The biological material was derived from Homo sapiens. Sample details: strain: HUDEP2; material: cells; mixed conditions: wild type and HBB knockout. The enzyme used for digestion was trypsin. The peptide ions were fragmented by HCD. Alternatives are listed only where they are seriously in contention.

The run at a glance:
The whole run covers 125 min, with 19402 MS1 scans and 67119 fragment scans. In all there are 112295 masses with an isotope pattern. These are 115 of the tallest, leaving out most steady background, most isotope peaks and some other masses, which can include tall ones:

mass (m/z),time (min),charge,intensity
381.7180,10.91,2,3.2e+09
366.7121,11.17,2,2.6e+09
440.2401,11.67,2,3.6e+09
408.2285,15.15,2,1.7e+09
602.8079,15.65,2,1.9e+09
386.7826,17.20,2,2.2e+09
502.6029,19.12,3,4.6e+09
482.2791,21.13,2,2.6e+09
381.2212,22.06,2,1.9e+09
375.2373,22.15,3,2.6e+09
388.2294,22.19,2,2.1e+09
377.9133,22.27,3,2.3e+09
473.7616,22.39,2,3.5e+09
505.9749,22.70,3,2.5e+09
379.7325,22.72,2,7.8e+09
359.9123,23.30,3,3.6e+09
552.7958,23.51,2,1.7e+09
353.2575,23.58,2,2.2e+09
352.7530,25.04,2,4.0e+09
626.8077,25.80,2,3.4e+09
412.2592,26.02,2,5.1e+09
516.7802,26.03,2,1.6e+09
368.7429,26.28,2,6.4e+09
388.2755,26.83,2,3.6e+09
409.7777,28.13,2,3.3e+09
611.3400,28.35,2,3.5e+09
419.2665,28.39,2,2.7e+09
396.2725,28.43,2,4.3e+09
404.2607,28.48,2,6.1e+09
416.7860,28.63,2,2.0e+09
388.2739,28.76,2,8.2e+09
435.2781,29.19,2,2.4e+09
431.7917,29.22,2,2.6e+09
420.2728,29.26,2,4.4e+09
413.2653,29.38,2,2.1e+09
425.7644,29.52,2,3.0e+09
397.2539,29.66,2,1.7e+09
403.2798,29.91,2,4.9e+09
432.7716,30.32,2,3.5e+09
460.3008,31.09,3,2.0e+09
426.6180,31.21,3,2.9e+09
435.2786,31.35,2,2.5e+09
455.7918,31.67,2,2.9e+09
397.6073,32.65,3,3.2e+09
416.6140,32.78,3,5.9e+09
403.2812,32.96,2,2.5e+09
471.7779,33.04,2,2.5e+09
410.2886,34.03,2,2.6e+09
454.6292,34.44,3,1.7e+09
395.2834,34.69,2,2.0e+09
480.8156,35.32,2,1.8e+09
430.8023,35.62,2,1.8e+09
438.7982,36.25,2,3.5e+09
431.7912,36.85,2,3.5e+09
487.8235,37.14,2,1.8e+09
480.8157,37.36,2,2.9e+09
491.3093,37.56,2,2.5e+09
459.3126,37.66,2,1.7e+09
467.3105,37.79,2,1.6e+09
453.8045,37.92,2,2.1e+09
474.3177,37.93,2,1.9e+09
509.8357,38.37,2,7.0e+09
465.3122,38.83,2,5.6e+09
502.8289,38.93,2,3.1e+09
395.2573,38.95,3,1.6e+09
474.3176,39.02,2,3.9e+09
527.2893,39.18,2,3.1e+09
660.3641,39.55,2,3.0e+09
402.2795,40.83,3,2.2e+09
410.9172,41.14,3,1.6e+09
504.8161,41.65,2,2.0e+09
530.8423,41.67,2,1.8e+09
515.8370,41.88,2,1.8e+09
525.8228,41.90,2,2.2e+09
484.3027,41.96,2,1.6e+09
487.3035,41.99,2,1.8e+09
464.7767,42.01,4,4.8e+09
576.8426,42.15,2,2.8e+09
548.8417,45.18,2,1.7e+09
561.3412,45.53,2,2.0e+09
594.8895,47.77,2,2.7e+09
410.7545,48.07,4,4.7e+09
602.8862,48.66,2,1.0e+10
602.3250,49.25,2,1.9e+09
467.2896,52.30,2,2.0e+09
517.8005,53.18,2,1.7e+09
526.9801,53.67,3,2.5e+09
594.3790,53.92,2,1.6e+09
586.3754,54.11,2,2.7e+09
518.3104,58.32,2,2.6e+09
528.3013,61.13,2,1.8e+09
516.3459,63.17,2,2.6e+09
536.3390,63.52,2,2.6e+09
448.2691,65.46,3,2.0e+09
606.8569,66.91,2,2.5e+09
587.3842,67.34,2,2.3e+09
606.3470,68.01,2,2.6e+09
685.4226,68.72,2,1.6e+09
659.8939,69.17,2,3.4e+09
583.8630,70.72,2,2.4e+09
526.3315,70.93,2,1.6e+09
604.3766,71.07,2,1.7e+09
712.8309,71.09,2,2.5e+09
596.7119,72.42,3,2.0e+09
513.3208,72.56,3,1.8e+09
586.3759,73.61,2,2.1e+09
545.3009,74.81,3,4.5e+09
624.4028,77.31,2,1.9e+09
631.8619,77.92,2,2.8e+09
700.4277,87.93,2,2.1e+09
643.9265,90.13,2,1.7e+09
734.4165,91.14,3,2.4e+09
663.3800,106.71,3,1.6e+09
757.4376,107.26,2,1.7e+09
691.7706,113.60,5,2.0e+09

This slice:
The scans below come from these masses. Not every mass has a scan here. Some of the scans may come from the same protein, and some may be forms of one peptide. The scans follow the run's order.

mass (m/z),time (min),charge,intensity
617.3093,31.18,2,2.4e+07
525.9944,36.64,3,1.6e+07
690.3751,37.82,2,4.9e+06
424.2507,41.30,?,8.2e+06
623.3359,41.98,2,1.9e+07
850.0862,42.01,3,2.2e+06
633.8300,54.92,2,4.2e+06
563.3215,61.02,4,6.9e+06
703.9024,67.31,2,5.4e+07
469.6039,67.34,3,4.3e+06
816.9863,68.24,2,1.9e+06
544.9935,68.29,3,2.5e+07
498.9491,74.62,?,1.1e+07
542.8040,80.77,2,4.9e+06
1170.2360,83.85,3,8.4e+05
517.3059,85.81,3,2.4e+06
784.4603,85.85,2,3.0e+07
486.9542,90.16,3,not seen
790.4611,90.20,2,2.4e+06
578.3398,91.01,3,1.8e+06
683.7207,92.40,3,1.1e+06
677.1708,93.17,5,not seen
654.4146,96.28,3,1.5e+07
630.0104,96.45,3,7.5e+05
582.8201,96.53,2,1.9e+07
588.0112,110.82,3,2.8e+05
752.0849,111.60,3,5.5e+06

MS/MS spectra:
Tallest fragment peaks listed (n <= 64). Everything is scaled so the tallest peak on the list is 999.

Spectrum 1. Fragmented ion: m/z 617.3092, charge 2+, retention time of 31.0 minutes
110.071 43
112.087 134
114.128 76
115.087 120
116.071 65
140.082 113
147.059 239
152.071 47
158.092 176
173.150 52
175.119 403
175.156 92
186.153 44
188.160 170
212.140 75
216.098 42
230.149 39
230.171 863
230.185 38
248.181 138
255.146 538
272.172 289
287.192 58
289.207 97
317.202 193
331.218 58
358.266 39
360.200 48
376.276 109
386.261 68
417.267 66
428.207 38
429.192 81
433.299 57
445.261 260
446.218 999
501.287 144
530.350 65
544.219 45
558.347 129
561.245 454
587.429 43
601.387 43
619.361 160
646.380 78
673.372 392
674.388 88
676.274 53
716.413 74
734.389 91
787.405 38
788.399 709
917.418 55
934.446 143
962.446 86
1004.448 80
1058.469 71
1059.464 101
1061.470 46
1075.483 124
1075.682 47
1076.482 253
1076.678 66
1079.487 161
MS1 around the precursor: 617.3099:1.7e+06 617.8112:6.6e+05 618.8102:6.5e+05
Fragment matches: y1+ at 175.119; y2+ at 272.172; y3+ at 446.218; y4+ at 561.245; y5+ at 676.274; y7+ at 917.418; b1+ at 317.202; b2+ at 445.261; b3+ at 558.347; b4+ at 673.372; b5+ at 788.399; b6+ at 962.446; y1-NH3+ at 158.092; y2-NH3+ at 255.146; y3-H2O+ at 428.207; y3-NH3+ at 429.192; y4-NH3+ at 544.219; a1+ at 289.207; a2+ at 417.267; a3+ at 530.350; a6+ at 934.446; imm. R-NH3 at 112.087; cleaved tag at 230.171
Assignment: [+229.1629]-SQLDDC[+71.0371]PR (90%)
From: SAM domain-containing protein SAMSN-1 (SAMSN1, Q9NSI8)

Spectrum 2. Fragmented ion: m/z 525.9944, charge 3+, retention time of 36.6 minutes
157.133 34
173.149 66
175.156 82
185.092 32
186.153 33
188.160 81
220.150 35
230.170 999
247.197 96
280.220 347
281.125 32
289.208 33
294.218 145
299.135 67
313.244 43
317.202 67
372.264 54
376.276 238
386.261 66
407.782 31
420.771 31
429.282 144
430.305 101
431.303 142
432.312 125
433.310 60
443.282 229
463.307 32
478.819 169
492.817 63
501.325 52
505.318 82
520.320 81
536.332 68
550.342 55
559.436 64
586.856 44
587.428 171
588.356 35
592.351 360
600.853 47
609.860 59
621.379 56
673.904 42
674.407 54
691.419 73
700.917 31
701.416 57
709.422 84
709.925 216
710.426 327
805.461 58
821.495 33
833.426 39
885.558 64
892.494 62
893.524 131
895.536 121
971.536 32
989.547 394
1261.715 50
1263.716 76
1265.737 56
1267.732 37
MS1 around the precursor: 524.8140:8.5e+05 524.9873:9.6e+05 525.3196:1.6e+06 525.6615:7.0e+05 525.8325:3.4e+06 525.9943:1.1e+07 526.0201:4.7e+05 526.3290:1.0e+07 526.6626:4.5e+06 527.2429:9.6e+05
Fragment matches: y1+ at 376.276; y2+ at 505.318; y3+ at 592.351; y4+ at 691.419; y5+ at 805.461; y6+ at 892.494; y7+ at 989.547; b1+ at 587.428; b1++ at 294.218; b3++ at 386.261; b4+ at 885.558; b4++ at 443.282; b5++ at 492.817; b6++ at 536.332; b7++ at 600.853; y7-H2O+ at 971.536; a1+ at 559.436; precursor-NH3+++ at 520.320; int(PSN-H2O) at 281.125; int(PSN) at 299.135; cleaved tag at 230.170
Assignment: (tmt)-K(tmt)PSNVSEK(tmt) (99%)
From: SAM domain-containing protein SAMSN-1 (SAMSN1, Q9NSI8)

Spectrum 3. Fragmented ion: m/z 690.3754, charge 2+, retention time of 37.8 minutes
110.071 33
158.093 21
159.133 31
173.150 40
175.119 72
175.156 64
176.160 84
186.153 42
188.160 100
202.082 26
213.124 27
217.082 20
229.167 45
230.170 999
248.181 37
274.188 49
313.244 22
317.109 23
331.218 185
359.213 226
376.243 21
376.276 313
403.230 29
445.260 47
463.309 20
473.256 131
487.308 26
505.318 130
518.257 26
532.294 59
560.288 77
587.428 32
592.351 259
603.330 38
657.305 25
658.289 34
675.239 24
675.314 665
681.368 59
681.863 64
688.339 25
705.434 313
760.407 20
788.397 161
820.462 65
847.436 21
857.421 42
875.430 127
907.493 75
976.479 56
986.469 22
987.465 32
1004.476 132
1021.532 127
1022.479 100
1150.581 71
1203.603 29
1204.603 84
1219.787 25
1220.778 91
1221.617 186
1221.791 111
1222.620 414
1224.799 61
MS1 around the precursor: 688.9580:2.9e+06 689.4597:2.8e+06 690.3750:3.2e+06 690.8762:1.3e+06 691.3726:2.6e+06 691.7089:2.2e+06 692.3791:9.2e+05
Fragment matches: y1+ at 376.276; y2+ at 505.318; y3+ at 592.351; y4+ at 705.434; y5+ at 820.462; y6+ at 907.493; y7+ at 1021.532; b1+ at 359.213; b2+ at 473.256; b3+ at 560.288; b4+ at 675.314; b5+ at 788.397; b6+ at 875.430; b7+ at 1004.476; y2-H2O+ at 487.308; b4-H2O+ at 657.305; b4-NH3+ at 658.289; b6-H2O+ at 857.421; b7-H2O+ at 986.469; a1+ at 331.218; a2+ at 445.260; a3+ at 532.294; a5+ at 760.407; a6+ at 847.436; a7+ at 976.479; precursor-H2O++ at 681.368; precursor-NH3++ at 681.863; int(NS) at 202.082; int(SE) at 217.082; int(NSD) at 317.109; cleaved tag at 230.170
Assignment: (tmt)-ENSDLSEK(tmt) (99%)
From: Centromere protein F (CENPF, P49454)

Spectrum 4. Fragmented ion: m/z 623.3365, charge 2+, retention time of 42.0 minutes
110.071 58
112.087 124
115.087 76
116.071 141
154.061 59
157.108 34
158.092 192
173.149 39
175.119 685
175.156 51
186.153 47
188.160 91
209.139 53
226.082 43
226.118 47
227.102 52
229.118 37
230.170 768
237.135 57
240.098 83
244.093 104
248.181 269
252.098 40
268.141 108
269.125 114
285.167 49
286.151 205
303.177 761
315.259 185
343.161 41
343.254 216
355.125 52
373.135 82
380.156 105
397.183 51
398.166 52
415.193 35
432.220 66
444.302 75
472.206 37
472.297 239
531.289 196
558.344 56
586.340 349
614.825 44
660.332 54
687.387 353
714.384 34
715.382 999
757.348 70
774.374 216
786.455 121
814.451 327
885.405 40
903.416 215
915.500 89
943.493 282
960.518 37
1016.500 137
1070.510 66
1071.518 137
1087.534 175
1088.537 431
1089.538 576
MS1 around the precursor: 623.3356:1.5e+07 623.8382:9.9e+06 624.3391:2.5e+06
Fragment matches: y1+ at 175.119; y2+ at 303.177; y3+ at 432.220; y4+ at 531.289; y5+ at 660.332; y6+ at 774.374; y7+ at 903.416; b1+ at 343.254; b2+ at 472.297; b3+ at 586.340; b4+ at 715.382; b5+ at 814.451; b6+ at 943.493; y1-H2O+ at 157.108; y1-NH3+ at 158.092; y2-H2O+ at 285.167; y2-NH3+ at 286.151; y3-NH3+ at 415.193; y6-NH3+ at 757.348; y7-H2O+ at 885.405; a1+ at 315.259; a2+ at 444.302; a3+ at 558.344; a4+ at 687.387; a5+ at 786.455; a6+ at 915.500; precursor-NH3++ at 614.825; int(EN-H2O) at 226.082; int(EV) at 229.118; int(EN) at 244.093; int(NEV) at 343.161; int(ENE-H2O) at 355.125; int(ENE) at 373.135; int(ENEV) at 472.206; imm. R-NH3 at 112.087; cleaved tag at 230.170
Assignment: (tmt)-LENEVEQR (99%)
From: Nucleoprotein TPR (TPR, P12270)

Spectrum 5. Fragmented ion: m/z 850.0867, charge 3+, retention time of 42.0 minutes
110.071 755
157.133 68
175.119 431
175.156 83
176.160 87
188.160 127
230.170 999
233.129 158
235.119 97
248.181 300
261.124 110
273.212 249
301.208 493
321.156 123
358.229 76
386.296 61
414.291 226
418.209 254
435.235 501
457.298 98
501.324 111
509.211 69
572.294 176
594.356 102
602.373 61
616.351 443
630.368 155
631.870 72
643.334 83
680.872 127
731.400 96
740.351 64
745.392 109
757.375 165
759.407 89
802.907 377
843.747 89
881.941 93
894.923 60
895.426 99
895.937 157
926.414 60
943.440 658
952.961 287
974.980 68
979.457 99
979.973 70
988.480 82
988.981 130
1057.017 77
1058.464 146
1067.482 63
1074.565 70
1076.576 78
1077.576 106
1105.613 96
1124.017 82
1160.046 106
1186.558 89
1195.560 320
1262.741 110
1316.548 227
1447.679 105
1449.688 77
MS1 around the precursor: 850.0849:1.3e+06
Fragment matches: y1+ at 175.119; y3+ at 435.235; y4+ at 572.294; y5+ at 643.334; y6+ at 757.375; y8+ at 943.440; y9+ at 1058.464; y11+ at 1316.548; y13++ at 894.923; y16++ at 1067.482; y17++ at 1124.017; b1+ at 301.208; b2+ at 414.291; b3+ at 501.324; b4+ at 630.368; b5+ at 759.407; b7++ at 616.351; b8++ at 680.872; b9++ at 745.392; b10++ at 802.907; b12++ at 895.937; b13++ at 952.961; b14++ at 988.480; b15++ at 1057.017; y2-NH3+ at 321.156; y3-NH3+ at 418.209; y6-NH3+ at 740.351; y8-NH3+ at 926.414; b14-NH3++ at 979.973; a1+ at 273.212; a2+ at 386.296; a4+ at 602.373; precursor-H2O+++ at 843.747; int(PY-CO) at 233.129; int(HP) at 235.119; int(PY) at 261.124; imm. H at 110.071; cleaved tag at 230.170; y13++ isotope at 895.426; b14++ isotope at 988.981
Assignment: (tmt)-ALSEEK(tmt)DEEDGENAHPYR with an M+1 precursor (99%)
From: SAM domain-containing protein SAMSN-1 (SAMSN1, Q9NSI8)

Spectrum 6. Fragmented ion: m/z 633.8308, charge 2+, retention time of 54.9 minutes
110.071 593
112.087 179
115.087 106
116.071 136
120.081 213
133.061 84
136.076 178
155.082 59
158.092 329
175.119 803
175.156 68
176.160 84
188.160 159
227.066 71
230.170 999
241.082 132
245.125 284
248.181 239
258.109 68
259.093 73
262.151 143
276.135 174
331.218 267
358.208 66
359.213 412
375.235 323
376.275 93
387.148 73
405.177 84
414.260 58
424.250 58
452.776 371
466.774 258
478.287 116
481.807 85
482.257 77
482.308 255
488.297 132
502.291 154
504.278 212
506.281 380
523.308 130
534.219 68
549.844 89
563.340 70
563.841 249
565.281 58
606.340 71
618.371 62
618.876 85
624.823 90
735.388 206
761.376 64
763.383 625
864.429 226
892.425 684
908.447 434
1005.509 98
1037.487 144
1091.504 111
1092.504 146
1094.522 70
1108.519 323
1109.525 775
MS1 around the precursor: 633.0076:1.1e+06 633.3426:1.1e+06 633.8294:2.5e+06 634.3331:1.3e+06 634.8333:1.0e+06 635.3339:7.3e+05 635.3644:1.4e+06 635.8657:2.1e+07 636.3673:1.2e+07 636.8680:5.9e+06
Fragment matches: y1+ at 175.119; y2+ at 262.151; y3+ at 375.235; y4+ at 504.278; y6+ at 761.376; y7+ at 908.447; b1+ at 359.213; b2+ at 506.281; b4+ at 763.383; b5+ at 892.425; b6+ at 1005.509; y1-NH3+ at 158.092; y2-NH3+ at 245.125; y3-NH3+ at 358.208; a1+ at 331.218; a2+ at 478.287; a3+ at 606.340; a4+ at 735.388; a5+ at 864.429; precursor-H2O++ at 624.823; int(EE-H2O) at 241.082; int(QE) at 258.109; int(EE) at 259.093; int(FQ) at 276.135; int(QEE) at 387.148; int(FQE) at 405.177; int(FQEE) at 534.219; imm. R-NH3 at 112.087; imm. F at 120.081; cleaved tag at 230.170
Assignment: (tmt)-EFQEELSR (99%)
From: Centromere protein F (CENPF, P49454)

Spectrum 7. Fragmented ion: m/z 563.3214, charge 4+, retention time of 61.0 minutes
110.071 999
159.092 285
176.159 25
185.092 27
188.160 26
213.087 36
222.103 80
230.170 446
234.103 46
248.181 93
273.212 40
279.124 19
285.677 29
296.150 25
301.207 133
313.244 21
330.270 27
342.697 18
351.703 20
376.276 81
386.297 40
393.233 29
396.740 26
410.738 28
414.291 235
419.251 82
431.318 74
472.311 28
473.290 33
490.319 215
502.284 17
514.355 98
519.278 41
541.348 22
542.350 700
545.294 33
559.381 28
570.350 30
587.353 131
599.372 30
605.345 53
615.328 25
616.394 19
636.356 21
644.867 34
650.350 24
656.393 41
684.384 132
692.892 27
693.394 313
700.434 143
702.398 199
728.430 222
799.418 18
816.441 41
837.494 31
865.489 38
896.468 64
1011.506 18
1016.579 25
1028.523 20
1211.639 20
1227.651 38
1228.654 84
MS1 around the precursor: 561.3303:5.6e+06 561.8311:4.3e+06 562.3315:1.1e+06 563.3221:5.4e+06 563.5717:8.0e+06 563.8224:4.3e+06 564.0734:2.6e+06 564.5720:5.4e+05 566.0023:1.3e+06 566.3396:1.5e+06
Fragment matches: y1+ at 376.276; y2+ at 490.319; y3+ at 605.345; y4+ at 702.398; y4++ at 351.703; y5+ at 816.441; y6++ at 587.353; y7++ at 644.867; y8++ at 693.394; b1+ at 301.207; b2+ at 414.291; b3+ at 542.350; b4+ at 728.430; b5+ at 865.489; y2-H2O+ at 472.311; y2-NH3+ at 473.290; y4-H2O+ at 684.384; y4-H2O++ at 342.697; y5-NH3+ at 799.418; y7-NH3++ at 636.356; a1+ at 273.212; a2+ at 386.297; a3+ at 514.355; a4+ at 700.434; a5+ at 837.494; int(PD-CO) at 185.092; int(PD) at 213.087; int(PDK(tmt)NPD) at 896.468; imm. H at 110.071; imm. W at 159.092; cleaved tag at 230.170
Assignment: (tmt)-ALQWHPDK(tmt)NPDNK(tmt) (99%)
From: DnaJ homolog subfamily B member 2 (DNAJB2, P25686)

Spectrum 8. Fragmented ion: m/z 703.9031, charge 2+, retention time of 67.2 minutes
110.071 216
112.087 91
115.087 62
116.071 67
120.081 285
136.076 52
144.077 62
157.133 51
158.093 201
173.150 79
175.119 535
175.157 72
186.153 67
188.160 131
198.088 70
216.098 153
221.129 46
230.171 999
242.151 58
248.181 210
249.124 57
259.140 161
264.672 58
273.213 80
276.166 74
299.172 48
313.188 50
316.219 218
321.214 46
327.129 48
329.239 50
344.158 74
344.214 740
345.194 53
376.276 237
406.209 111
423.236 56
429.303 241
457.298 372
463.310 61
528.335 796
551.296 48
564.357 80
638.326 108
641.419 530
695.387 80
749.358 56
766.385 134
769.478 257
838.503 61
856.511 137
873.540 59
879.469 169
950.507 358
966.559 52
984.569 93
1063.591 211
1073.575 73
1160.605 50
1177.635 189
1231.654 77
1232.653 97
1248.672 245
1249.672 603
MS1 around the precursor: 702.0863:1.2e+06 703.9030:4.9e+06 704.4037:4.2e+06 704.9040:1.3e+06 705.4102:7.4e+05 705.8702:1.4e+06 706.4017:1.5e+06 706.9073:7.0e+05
Fragment matches: y1+ at 175.119; y2+ at 276.166; y3+ at 423.236; y4+ at 551.296; y5+ at 638.326; y6+ at 766.385; y7+ at 879.469; y8+ at 950.507; y9+ at 1063.591; b1+ at 344.214; b2+ at 457.298; b3+ at 528.335; b4+ at 641.419; b5+ at 769.478; b6+ at 856.511; b7+ at 984.569; y1-NH3+ at 158.093; y2-NH3+ at 259.140; y3-NH3+ at 406.209; y6-NH3+ at 749.358; b6-H2O+ at 838.503; b7-H2O+ at 966.559; a1+ at 316.219; a2+ at 429.303; precursor-NH3++ at 695.387; int(QS-H2O) at 198.088; int(QS) at 216.098; int(FT-CO) at 221.129; int(IQ) at 242.151; int(FT) at 249.124; int(AIQ) at 313.188; int(QSQ) at 344.158; imm. R-NH3 at 112.087; imm. F at 120.081; cleaved tag at 230.171
Assignment: (tmt)-NIAIQSQFTR (99%)
From: Nucleoprotein TPR (TPR, P12270)

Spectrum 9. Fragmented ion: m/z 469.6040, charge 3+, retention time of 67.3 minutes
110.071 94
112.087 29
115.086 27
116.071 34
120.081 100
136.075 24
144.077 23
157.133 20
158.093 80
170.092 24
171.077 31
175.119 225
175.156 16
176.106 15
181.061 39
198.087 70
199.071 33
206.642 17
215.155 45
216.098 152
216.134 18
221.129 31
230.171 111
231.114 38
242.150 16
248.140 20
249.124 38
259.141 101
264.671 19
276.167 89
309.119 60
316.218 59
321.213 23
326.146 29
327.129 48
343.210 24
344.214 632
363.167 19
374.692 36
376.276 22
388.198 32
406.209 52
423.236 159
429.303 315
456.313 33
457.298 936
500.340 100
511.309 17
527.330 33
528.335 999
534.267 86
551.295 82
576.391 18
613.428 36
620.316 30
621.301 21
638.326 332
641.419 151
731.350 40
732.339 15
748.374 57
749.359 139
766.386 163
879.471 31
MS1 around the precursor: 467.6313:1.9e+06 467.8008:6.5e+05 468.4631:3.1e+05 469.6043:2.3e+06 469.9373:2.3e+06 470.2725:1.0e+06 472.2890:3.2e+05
Same neutral mass as scan 8, in a different charge state and at about the same time. The peaks in common include that scan's b4+, y1+, y2+, y3+, y4+, y5+, y6+ and y7+.
Fragment matches: y1+ at 175.119; y2+ at 276.167; y3+ at 423.236; y4+ at 551.295; y5+ at 638.326; y6+ at 766.386; y7+ at 879.471; b1+ at 344.214; b2+ at 457.298; b3+ at 528.335; b4+ at 641.419; y1-NH3+ at 158.093; y2-NH3+ at 259.141; y3-NH3+ at 406.209; y4-NH3+ at 534.267; y5-H2O+ at 620.316; y5-NH3+ at 621.301; y6-H2O+ at 748.374; y6-NH3+ at 749.359; y6-H2O++ at 374.692; b3-NH3+ at 511.309; a1+ at 316.218; a2+ at 429.303; a3+ at 500.340; a4+ at 613.428; int(QS-H2O) at 198.087; int(QS) at 216.098; int(FT-CO) at 221.129; int(FT-H2O) at 231.114; int(IQ) at 242.150; int(FT) at 249.124; int(SQF) at 363.167; imm. R-NH3 at 112.087; imm. F at 120.081; cleaved tag at 230.171
Assignment: (tmt)-NIAIQSQFTR (99%)
From: Nucleoprotein TPR (TPR, P12270)

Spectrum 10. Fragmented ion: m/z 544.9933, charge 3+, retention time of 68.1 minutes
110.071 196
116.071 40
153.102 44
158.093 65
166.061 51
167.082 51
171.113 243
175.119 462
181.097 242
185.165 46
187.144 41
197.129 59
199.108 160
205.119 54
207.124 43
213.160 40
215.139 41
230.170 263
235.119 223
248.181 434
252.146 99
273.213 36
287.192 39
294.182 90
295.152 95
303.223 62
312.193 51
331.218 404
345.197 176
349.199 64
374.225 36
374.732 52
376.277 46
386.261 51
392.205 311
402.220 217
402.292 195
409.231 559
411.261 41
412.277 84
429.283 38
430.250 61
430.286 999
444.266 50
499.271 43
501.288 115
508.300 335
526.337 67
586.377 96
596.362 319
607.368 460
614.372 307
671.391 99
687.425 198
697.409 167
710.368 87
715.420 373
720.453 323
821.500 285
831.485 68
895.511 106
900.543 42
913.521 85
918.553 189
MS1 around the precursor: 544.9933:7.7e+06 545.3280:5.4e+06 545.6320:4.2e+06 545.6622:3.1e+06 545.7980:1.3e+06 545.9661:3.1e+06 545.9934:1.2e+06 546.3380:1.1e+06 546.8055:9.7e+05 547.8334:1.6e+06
Fragment matches: y1+ at 175.119; y3+ at 409.231; y3++ at 205.119; y4+ at 508.300; y5+ at 607.368; y6+ at 720.453; y7+ at 821.500; y8+ at 918.553; b1+ at 331.218; b2+ at 430.286; b4+ at 614.372; b5+ at 715.420; b7+ at 913.521; y1-NH3+ at 158.093; y2-NH3+ at 295.152; y3-NH3+ at 392.205; y8-H2O+ at 900.543; b2-H2O+ at 412.277; b4-H2O+ at 596.362; b5-H2O+ at 697.409; b7-H2O+ at 895.511; a1+ at 303.223; a2+ at 402.292; a4+ at 586.377; a5+ at 687.425; int(TP-CO) at 171.113; int(TP-H2O) at 181.097; int(LV-CO) at 185.165; int(TL-CO) at 187.144; int(VP) at 197.129; int(TP) at 199.108; int(PH-CO) at 207.124; int(LV) at 213.160; int(TL) at 215.139; int(PH) at 235.119; int(PTL-H2O) at 294.182; int(PTL) at 312.193; int(PTLV) at 411.261; imm. H at 110.071; cleaved tag at 230.170
Assignment: (tmt)-TVPSTPTLVVPHR (99%)
From: Nucleoprotein TPR (TPR, P12270)

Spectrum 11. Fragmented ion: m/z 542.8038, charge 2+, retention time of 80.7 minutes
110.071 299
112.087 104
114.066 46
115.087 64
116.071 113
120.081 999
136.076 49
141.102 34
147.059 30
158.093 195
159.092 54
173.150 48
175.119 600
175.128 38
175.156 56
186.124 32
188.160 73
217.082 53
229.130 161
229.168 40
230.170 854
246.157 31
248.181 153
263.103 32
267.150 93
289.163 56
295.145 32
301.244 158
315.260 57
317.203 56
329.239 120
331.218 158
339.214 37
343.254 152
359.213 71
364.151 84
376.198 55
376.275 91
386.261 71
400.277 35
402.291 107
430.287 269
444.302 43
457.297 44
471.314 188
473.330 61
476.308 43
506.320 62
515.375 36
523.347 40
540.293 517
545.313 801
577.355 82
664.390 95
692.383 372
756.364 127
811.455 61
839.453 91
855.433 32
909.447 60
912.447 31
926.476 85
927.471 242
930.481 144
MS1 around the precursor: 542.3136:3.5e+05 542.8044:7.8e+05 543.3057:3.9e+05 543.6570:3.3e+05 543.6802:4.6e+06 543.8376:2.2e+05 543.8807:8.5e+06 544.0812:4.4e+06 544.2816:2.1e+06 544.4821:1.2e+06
Fragment matches: y1+ at 175.119; y2+ at 246.157; y4+ at 540.293; y6+ at 756.364; b1+ at 329.239; b2+ at 430.287; b3+ at 545.313; b4+ at 692.383; b5+ at 839.453; y1-NH3+ at 158.093; y2-NH3+ at 229.130; y3-NH3+ at 376.198; a1+ at 301.244; a2+ at 402.291; a4+ at 664.390; a5+ at 811.455; int(TD) at 217.082; int(DF) at 263.103; int(FF-CO) at 267.150; int(FF) at 295.145; int(TDF) at 364.151; imm. R-NH3 at 112.087; imm. F at 120.081; cleaved tag at 230.170
Assignment: (tmt)-VTDFFAR (99%)
From: DNA replication factor Cdt1 (CDT1, Q9H211)

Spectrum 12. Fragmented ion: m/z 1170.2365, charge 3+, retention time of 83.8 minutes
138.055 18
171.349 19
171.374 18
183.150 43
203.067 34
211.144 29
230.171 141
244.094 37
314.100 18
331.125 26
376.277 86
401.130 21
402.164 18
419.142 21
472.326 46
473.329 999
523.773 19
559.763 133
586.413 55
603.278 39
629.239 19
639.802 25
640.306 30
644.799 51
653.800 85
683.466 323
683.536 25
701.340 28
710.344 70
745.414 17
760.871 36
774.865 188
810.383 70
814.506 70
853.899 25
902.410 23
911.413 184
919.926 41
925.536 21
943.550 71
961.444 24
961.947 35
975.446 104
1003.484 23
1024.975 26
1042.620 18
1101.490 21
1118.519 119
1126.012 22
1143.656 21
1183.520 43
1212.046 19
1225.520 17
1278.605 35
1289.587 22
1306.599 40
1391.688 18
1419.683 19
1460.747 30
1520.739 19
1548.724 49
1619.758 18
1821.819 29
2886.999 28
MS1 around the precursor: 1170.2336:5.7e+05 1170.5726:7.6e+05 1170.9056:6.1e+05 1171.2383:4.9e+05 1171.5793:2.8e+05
Fragment matches: y1+ at 376.277; y2+ at 473.329; y3+ at 586.413; y4+ at 683.466; y5+ at 814.506; y6+ at 943.550; y7+ at 1042.620; y8+ at 1143.656; y11+ at 1460.747; b6+ at 1003.484; b7+ at 1118.519; b7++ at 559.763; b8++ at 603.278; b9+ at 1306.599; b9++ at 653.800; b10+ at 1419.683; b10++ at 710.344; b11+ at 1548.724; b11++ at 774.865; b12+ at 1619.758; b12++ at 810.383; b13++ at 853.899; b14+ at 1821.819; b14++ at 911.413; b15++ at 975.446; b16++ at 1024.975; b18++ at 1126.012; b19++ at 1183.520; y6-H2O+ at 925.536; b7-NH3+ at 1101.490; b9-H2O++ at 644.799; b10-H2O++ at 701.340; b14-H2O++ at 902.410; b20-NH3++ at 1225.520; a9+ at 1278.605; a10+ at 1391.688; a11+ at 1520.739; int(PL-CO) at 183.150; int(DS) at 203.067; int(PL) at 211.144; int(DQ) at 244.094; int(SDQ) at 331.125; int(ASDQ) at 402.164; int(SDDT) at 419.142; cleaved tag at 230.171
Assignment: (tmt)-TREEEEDSTIEASDQVSDDTVEMPLPK(tmt) (99%)
From: Nucleoprotein TPR (TPR, P12270)

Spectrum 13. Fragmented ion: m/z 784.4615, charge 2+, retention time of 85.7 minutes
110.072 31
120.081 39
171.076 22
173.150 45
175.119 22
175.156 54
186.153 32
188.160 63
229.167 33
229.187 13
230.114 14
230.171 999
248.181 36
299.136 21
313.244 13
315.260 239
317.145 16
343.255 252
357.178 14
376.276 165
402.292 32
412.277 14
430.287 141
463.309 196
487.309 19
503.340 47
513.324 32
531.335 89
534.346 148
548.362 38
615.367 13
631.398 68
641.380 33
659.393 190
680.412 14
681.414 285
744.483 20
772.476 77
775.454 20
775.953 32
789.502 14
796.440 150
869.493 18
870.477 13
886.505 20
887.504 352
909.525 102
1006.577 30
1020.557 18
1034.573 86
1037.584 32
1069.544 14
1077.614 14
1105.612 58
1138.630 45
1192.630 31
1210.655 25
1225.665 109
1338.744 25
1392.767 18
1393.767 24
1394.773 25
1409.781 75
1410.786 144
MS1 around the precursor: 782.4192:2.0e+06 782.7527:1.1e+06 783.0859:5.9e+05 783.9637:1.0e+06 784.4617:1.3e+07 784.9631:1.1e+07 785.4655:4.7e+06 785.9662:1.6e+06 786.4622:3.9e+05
Fragment matches: y1+ at 376.276; y2+ at 463.309; y3+ at 534.346; y4+ at 681.414; y5+ at 796.440; y6+ at 909.525; y7+ at 1037.584; y8+ at 1138.630; y9+ at 1225.665; b1+ at 343.255; b2+ at 430.287; b3+ at 531.335; b4+ at 659.393; b5+ at 772.476; b6+ at 887.504; b7+ at 1034.573; b8+ at 1105.612; y7-NH3+ at 1020.557; b2-H2O+ at 412.277; b3-H2O+ at 513.324; b4-H2O+ at 641.380; b6-H2O+ at 869.493; b6-NH3+ at 870.477; a1+ at 315.260; a2+ at 402.292; a3+ at 503.340; a4+ at 631.398; a5+ at 744.483; a7+ at 1006.577; a8+ at 1077.614; precursor-H2O++ at 775.454; precursor-NH3++ at 775.953; int(TQ) at 230.114; int(STQ-H2O) at 299.136; int(STQ) at 317.145; int(QLD) at 357.178; imm. F at 120.081; cleaved tag at 230.171
Assignment: (tmt)-ISTQLDFASK(tmt) (99%)
From: Nucleoprotein TPR (TPR, P12270)

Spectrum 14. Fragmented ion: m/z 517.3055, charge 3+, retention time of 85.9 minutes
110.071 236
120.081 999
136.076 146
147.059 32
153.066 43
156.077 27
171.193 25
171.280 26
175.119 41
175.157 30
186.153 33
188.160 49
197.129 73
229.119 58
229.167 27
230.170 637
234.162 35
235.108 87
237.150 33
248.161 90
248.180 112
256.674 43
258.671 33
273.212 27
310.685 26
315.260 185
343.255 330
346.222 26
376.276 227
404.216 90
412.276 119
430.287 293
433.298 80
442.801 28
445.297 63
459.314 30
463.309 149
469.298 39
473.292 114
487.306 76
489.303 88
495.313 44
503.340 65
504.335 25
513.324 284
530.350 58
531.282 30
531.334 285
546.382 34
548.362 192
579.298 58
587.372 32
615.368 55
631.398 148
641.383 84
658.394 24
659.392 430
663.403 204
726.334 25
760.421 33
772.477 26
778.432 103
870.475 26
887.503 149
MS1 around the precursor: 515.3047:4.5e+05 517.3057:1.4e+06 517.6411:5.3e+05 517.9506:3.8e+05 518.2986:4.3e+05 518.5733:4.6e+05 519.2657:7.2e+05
Compared with scan 13, this peptide measures about 18.01 Da lighter. The peaks in common include that scan's b1+, b2+, b3+, b4+, b5+, b6+ and y1+. Shifted by that mass: that scan's y2+ to 445.297, y4+ to 663.403, y5+ to 778.432.
Fragment matches: y1+ at 376.276; y2+ at 445.297; y3++ at 258.671; y4+ at 663.403; y5+ at 778.432; b1+ at 343.255; b2+ at 430.287; b3+ at 531.334; b4+ at 659.392; b5+ at 772.477; b6+ at 887.503; y5-H2O+ at 760.421; b2-H2O+ at 412.276; b3-H2O+ at 513.324; b4-H2O+ at 641.383; b6-NH3+ at 870.475; a1+ at 315.260; a3+ at 503.340; a4+ at 631.398; int(LD) at 229.119; imm. F at 120.081; cleaved tag at 230.170
Assignment: (tmt)-ISTQLDFAS(-h2o)K(tmt) (65%)
From: Nucleoprotein TPR (TPR, P12270), if the peptide is right

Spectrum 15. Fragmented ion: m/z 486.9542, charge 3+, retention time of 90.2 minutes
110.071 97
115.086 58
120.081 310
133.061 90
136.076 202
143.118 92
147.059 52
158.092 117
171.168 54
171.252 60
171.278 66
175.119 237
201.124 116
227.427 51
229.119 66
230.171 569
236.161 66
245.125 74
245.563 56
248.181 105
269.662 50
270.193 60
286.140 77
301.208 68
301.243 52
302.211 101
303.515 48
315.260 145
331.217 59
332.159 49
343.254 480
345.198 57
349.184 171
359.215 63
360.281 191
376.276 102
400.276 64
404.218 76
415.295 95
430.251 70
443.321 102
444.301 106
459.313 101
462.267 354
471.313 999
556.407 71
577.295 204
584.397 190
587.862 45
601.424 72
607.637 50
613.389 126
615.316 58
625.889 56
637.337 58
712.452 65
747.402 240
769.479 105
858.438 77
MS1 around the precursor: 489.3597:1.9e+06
Fragment matches: y1+ at 175.119; y3+ at 349.184; y4+ at 462.267; y5+ at 577.295; y7+ at 747.402; b1+ at 343.254; b2+ at 471.313; b3+ at 584.397; b4+ at 712.452; b5+ at 769.479; y1-NH3+ at 158.092; y2-NH3+ at 245.125; y3-NH3+ at 332.159; y8-NH3+ at 858.438; a1+ at 315.260; a2+ at 443.321; a3+ at 556.407; int(LS) at 201.124; int(LD) at 229.119; int(GLD) at 286.140; cleaved tag at 230.171
Assignment: (tmt)-LQLQGLDLSSR (99%)
From: Centromere protein F (CENPF, P49454)

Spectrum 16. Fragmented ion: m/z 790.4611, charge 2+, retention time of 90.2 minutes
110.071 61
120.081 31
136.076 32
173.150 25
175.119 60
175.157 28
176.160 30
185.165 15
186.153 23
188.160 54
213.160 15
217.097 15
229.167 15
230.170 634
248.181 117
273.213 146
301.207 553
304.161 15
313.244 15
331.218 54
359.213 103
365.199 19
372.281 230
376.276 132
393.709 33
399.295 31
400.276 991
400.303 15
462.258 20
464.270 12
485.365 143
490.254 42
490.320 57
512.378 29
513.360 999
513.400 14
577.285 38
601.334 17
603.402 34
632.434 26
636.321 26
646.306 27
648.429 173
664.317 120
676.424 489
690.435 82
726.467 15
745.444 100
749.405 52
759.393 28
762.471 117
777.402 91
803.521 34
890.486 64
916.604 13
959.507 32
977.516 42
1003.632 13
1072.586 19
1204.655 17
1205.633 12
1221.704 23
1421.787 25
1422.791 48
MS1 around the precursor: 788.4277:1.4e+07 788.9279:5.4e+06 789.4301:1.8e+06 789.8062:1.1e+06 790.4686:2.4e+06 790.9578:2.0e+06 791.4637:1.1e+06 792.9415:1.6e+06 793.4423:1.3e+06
Fragment matches: y1+ at 376.276; y2+ at 490.320; y3+ at 603.402; y4+ at 690.435; y5+ at 803.521; y6+ at 916.604; y7+ at 1003.632; y9+ at 1221.704; b1+ at 359.213; b2+ at 490.254; b3+ at 577.285; b4+ at 664.317; b5+ at 777.402; b6+ at 890.486; b7+ at 977.516; b9+ at 1204.655; b4-H2O+ at 646.306; b5-H2O+ at 759.393; b7-H2O+ at 959.507; b8-H2O+ at 1072.586; a1+ at 331.218; a2+ at 462.258; a4+ at 636.321; a5+ at 749.405; cleaved tag at 230.170
Assignment: (tmt)-EMSSIISLNK(tmt) (99%)
From: Centromere protein F (CENPF, P49454)

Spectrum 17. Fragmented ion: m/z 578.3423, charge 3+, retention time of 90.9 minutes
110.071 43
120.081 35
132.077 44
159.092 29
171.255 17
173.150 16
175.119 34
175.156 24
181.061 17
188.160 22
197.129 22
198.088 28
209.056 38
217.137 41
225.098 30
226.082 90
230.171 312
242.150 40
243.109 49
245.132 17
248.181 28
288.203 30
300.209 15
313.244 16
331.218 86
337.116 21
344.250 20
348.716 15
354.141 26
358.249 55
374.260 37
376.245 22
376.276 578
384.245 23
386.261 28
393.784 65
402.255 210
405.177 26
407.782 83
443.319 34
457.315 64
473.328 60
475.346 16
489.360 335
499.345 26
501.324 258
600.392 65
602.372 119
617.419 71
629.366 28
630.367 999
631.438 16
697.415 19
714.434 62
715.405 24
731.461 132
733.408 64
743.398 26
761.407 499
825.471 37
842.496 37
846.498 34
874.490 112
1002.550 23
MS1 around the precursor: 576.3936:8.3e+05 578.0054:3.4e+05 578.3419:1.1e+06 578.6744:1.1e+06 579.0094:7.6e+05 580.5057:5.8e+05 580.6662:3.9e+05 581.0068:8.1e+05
Fragment matches: y1+ at 376.276; y2+ at 489.360; y3+ at 617.419; y4+ at 731.461; b1+ at 331.218; b2+ at 402.255; b3+ at 501.324; b4+ at 630.367; b5+ at 761.407; b6+ at 874.490; b7+ at 1002.550; y3-NH3+ at 600.392; y4-NH3+ at 714.434; y5-NH3+ at 842.496; b2-H2O+ at 384.245; b5-H2O+ at 743.398; a2+ at 374.260; a3+ at 473.328; a4+ at 602.372; a5+ at 733.408; a6+ at 846.498; int(ML-CO) at 217.137; int(LQ) at 242.150; int(QN) at 243.109; int(ML) at 245.132; cleaved tag at 230.171
Assignment: (tmt)-TAVEMLQNQLK(tmt) (99%)
From: Centromere protein F (CENPF, P49454)

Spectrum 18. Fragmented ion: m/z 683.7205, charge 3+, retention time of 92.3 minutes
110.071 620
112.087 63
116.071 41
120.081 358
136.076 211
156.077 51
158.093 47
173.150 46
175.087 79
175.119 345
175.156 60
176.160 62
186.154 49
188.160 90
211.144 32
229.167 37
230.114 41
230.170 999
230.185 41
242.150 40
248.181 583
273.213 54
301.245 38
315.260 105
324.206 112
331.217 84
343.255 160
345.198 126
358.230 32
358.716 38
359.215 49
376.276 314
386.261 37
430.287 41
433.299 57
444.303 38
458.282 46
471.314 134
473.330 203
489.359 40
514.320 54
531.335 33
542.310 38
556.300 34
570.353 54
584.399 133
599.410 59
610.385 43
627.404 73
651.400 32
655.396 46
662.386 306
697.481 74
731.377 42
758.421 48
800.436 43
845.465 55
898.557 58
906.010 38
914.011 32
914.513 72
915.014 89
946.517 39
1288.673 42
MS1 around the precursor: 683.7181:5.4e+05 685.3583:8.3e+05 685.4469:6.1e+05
Fragment matches: y1+ at 175.119; y3++ at 324.206; b1+ at 343.255; b2+ at 471.314; b3+ at 584.399; b4+ at 697.481; b6+ at 898.557; y1-NH3+ at 158.093; y5-CH4SO+ at 845.465; y9-CH4SO+ at 1288.673; a1+ at 315.260; precursor-CH4SO+++ at 662.386; imm. R-NH3 at 112.087; cleaved tag at 230.170
Assignment: (tmt)-LQLLSNEIM(ox)DK(tmt)DR (99%)
From: Centromere protein F (CENPF, P49454)

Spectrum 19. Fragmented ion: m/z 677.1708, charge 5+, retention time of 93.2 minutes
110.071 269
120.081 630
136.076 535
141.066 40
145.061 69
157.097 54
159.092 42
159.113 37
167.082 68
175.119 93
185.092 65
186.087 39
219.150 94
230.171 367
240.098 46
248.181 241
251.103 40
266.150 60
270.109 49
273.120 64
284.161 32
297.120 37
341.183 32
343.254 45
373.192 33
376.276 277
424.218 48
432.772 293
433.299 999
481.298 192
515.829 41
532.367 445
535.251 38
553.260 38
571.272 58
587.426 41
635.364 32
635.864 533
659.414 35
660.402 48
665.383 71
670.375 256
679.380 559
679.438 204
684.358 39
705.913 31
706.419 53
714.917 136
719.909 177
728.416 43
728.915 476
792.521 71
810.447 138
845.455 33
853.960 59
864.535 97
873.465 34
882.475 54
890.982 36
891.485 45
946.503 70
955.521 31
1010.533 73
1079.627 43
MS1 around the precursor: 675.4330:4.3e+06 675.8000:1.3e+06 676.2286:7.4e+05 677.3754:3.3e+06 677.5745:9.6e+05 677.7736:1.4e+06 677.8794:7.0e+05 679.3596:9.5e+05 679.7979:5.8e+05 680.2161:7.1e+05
Fragment matches: y1+ at 376.276; y2+ at 433.299; y3+ at 532.367; y4+ at 679.438; y5+ at 792.521; y8+ at 1079.627; b1+ at 587.426; b4+ at 864.535; b4++ at 432.772; b5++ at 481.298; b8++ at 635.864; b9++ at 679.380; b10++ at 728.915; b11++ at 810.447; b12++ at 853.960; b13++ at 882.475; b14++ at 946.503; b15++ at 1010.533; b9-H2O++ at 670.375; b10-H2O++ at 719.909; b12-NH3++ at 845.455; b13-H2O++ at 873.465; int(SG) at 145.061; int(VG) at 157.097; int(PS-H2O) at 167.082; int(PS) at 185.092; int(GQ) at 186.087; int(YS) at 251.103; int(PSV-H2O) at 266.150; int(SGQ) at 273.120; int(PSV) at 284.161; int(PSVG) at 341.183; int(PSVGTE) at 571.272; imm. F at 120.081; imm. Y at 136.076; cleaved tag at 230.171
Assignment: (tmt)-K(tmt)YGGPPPDSVYSGQQPSVGTEIFVGK(tmt) (99%)
From: Heterogeneous nuclear ribonucleoprotein Q (SYNCRIP, O60506)

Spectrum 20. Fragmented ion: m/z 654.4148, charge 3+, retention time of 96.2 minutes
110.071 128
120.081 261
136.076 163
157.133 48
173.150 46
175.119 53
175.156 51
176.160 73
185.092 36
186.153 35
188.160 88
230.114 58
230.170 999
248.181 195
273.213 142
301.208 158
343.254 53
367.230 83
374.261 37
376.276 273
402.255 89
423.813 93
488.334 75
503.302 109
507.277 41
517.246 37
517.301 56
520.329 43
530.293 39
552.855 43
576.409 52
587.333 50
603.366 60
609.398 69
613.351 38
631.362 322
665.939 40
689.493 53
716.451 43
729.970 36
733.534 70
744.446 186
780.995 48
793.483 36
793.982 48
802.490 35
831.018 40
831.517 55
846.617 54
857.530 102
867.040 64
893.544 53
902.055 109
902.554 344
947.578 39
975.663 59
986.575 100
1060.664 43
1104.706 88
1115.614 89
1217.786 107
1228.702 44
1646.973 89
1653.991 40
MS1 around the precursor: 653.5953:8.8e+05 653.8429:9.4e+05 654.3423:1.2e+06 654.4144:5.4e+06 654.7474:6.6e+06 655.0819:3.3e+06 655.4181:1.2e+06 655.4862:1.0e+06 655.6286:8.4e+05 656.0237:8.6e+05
Fragment matches: y1+ at 376.276; y2+ at 733.534; y3+ at 846.617; y3++ at 423.813; y4+ at 975.663; y4++ at 488.334; y5+ at 1104.706; y5++ at 552.855; y6+ at 1217.786; y6++ at 609.398; y7++ at 665.939; y8++ at 729.970; y10++ at 831.018; b1+ at 301.208; b2+ at 402.255; b3+ at 503.302; b4+ at 631.362; b5+ at 744.446; b6+ at 857.530; b7+ at 986.575; b8+ at 1115.614; b9+ at 1228.702; b10++ at 793.483; b4-H2O+ at 613.351; a1+ at 273.213; a2+ at 374.261; a4+ at 603.366; a5+ at 716.451; cleaved tag at 230.170; b10++ isotope at 793.982; y10++ isotope at 831.517
Assignment: (tmt)-ATTQILEELK(tmt)K(tmt) (99%)
From: Centromere protein F (CENPF, P49454)

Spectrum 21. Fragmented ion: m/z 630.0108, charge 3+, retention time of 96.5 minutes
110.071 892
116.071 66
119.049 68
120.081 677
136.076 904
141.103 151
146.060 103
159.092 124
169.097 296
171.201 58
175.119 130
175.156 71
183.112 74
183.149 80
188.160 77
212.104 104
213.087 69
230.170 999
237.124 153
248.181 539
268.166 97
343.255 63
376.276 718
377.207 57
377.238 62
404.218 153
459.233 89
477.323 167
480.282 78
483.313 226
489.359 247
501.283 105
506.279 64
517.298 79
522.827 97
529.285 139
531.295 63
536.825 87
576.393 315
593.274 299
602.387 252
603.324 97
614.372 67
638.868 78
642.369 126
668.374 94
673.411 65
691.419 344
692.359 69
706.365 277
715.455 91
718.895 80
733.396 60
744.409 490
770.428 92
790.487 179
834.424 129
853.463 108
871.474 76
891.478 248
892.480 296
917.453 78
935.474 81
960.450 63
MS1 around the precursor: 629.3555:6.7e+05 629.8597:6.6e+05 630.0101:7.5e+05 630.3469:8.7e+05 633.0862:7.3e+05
Fragment matches: y1+ at 376.276; y2+ at 489.359; y3+ at 576.393; y4+ at 691.419; y5+ at 790.487; b1+ at 377.207; b4+ at 706.365; b5+ at 834.424; b6+ at 935.474; y4-H2O+ at 673.411; b3-CH4SO+ at 529.285; b4-CH4SO+ at 642.369; b5-CH4SO+ at 770.428; b6-CH4SO+ at 871.474; b6-H2O+ at 917.453; imm. Y at 136.076; cleaved tag at 230.170
Assignment: (tmt)-M(ox)SELQTYVDSLK(tmt) (99%)
From: Centromere protein F (CENPF, P49454)

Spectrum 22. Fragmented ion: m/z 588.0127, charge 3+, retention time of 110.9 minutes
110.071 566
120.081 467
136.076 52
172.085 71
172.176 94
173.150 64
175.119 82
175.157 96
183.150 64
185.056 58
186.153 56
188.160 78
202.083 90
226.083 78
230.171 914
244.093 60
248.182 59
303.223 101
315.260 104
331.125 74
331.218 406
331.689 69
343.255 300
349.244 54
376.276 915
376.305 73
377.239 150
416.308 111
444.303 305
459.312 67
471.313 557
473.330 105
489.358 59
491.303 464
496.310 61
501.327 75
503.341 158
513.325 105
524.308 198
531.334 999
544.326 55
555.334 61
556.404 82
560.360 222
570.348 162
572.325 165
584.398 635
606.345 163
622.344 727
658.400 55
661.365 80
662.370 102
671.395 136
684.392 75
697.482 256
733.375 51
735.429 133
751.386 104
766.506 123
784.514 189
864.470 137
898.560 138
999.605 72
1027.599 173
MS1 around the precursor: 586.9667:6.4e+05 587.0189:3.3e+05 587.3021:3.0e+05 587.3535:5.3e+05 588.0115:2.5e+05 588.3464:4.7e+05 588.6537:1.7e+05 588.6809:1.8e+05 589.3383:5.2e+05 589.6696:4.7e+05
Against scan 18, this peptide measures about 287.12 Da lighter. Recurring here: scan 18's b1+, b2+, b3+, b4+ and b6+.
Fragment matches: y1+ at 376.276; y2+ at 491.303; y3+ at 622.344; y4+ at 735.429; y5+ at 864.470; b1+ at 343.255; b2+ at 471.313; b3+ at 584.398; b4+ at 697.482; b5+ at 784.514; b6+ at 898.560; b7+ at 1027.599; b5-H2O+ at 766.506; a1+ at 315.260; a3+ at 556.404; a7+ at 999.605; int(SNE) at 331.125; cleaved tag at 230.171
Assignment: (tmt)-LQLLSNEIMDK(tmt) (99%)
From: Centromere protein F (CENPF, P49454)

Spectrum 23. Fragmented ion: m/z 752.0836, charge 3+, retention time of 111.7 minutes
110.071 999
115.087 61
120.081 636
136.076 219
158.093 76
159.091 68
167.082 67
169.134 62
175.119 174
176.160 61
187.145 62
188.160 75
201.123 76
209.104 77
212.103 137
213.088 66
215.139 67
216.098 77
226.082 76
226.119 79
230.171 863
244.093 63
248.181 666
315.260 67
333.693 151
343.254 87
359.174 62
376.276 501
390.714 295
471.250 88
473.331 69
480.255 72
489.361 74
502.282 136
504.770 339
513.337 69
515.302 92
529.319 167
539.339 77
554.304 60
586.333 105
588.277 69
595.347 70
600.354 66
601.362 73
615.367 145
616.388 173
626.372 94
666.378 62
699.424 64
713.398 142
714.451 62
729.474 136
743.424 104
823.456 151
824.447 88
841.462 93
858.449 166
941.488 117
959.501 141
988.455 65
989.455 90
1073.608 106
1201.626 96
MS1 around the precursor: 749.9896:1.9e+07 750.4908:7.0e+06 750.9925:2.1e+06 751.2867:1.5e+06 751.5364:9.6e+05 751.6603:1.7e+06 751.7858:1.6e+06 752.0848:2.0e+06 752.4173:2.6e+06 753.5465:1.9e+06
Fragment matches: y1+ at 376.276; y2+ at 539.339; y3+ at 626.372; y4+ at 713.398; y5+ at 841.462; b3+ at 502.282; b4+ at 615.367; b5+ at 743.424; b6+ at 858.449; b7+ at 959.501; b9+ at 1201.626; y5-H2O+ at 823.456; b7-H2O+ at 941.488; imm. Y at 136.076; cleaved tag at 230.171
Assignment: (tmt)-NASLQDTLEVLQSSYK(tmt) (99%)
From: Centromere protein F (CENPF, P49454)

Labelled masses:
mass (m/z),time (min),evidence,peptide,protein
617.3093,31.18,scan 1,[+229.1629]-SQLDDC[+71.0371]PR,SAMSN1
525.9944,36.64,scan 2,(tmt)-K(tmt)PSNVSEK(tmt),SAMSN1
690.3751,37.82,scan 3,(tmt)-ENSDLSEK(tmt),CENPF
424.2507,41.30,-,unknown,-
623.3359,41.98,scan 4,(tmt)-LENEVEQR,TPR
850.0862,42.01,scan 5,(tmt)-ALSEEK(tmt)DEEDGENAHPYR with an M+1 precursor,SAMSN1
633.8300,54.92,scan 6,(tmt)-EFQEELSR,CENPF
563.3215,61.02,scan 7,(tmt)-ALQWHPDK(tmt)NPDNK(tmt),DNAJB2
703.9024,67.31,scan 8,(tmt)-NIAIQSQFTR,TPR
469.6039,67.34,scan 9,(tmt)-NIAIQSQFTR,TPR
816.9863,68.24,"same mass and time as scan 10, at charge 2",(tmt)-TVPSTPTLVVPHR,TPR
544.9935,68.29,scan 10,(tmt)-TVPSTPTLVVPHR,TPR
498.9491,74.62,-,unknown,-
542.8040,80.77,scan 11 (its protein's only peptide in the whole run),(tmt)-VTDFFAR,CDT1 (rests on one peptide)
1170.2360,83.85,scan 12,(tmt)-TREEEEDSTIEASDQVSDDTVEMPLPK(tmt),TPR
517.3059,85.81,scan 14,(tmt)-ISTQLDFAS(-h2o)K(tmt) (uncertain),"TPR, if the peptide is right"
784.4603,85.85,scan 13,(tmt)-ISTQLDFASK(tmt),TPR
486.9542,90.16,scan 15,(tmt)-LQLQGLDLSSR,CENPF
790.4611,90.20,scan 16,(tmt)-EMSSIISLNK(tmt),CENPF
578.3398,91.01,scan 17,(tmt)-TAVEMLQNQLK(tmt),CENPF
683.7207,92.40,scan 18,(tmt)-LQLLSNEIM(ox)DK(tmt)DR,CENPF
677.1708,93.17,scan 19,(tmt)-K(tmt)YGGPPPDSVYSGQQPSVGTEIFVGK(tmt),SYNCRIP
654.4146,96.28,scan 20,(tmt)-ATTQILEELK(tmt)K(tmt),CENPF
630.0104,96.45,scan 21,(tmt)-M(ox)SELQTYVDSLK(tmt),CENPF
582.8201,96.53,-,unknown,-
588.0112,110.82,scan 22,(tmt)-LQLLSNEIMDK(tmt),CENPF
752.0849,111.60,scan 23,(tmt)-NASLQDTLEVLQSSYK(tmt),CENPF

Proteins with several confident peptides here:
- Scans 1, 2 and 5: 3 peptides of SAM domain-containing protein SAMSN-1 (SAMSN1, Q9NSI8). These scans cover residues 5-12, 88-105 and 329-336 of its 373 residues.
- Scans 3, 6, 15, 16, 17, 18, 20, 21, 22 and 23: 10 peptides of Centromere protein F (CENPF, P49454). These scans cover residues 395-402, 739-751, 957-966, 1432-1443, 1643-1653, 1838-1845, 2256-2266, 2576-2591 and 2762-2772 of its 3114 residues.
- Scans 4, 8, 9, 10, 12 and 13: 5 peptides of Nucleoprotein TPR (TPR, P12270). These scans cover residues 106-115, 714-723, 855-862, 1831-1857 and 2133-2145 of its 2363 residues. Scan 14 may belong here too.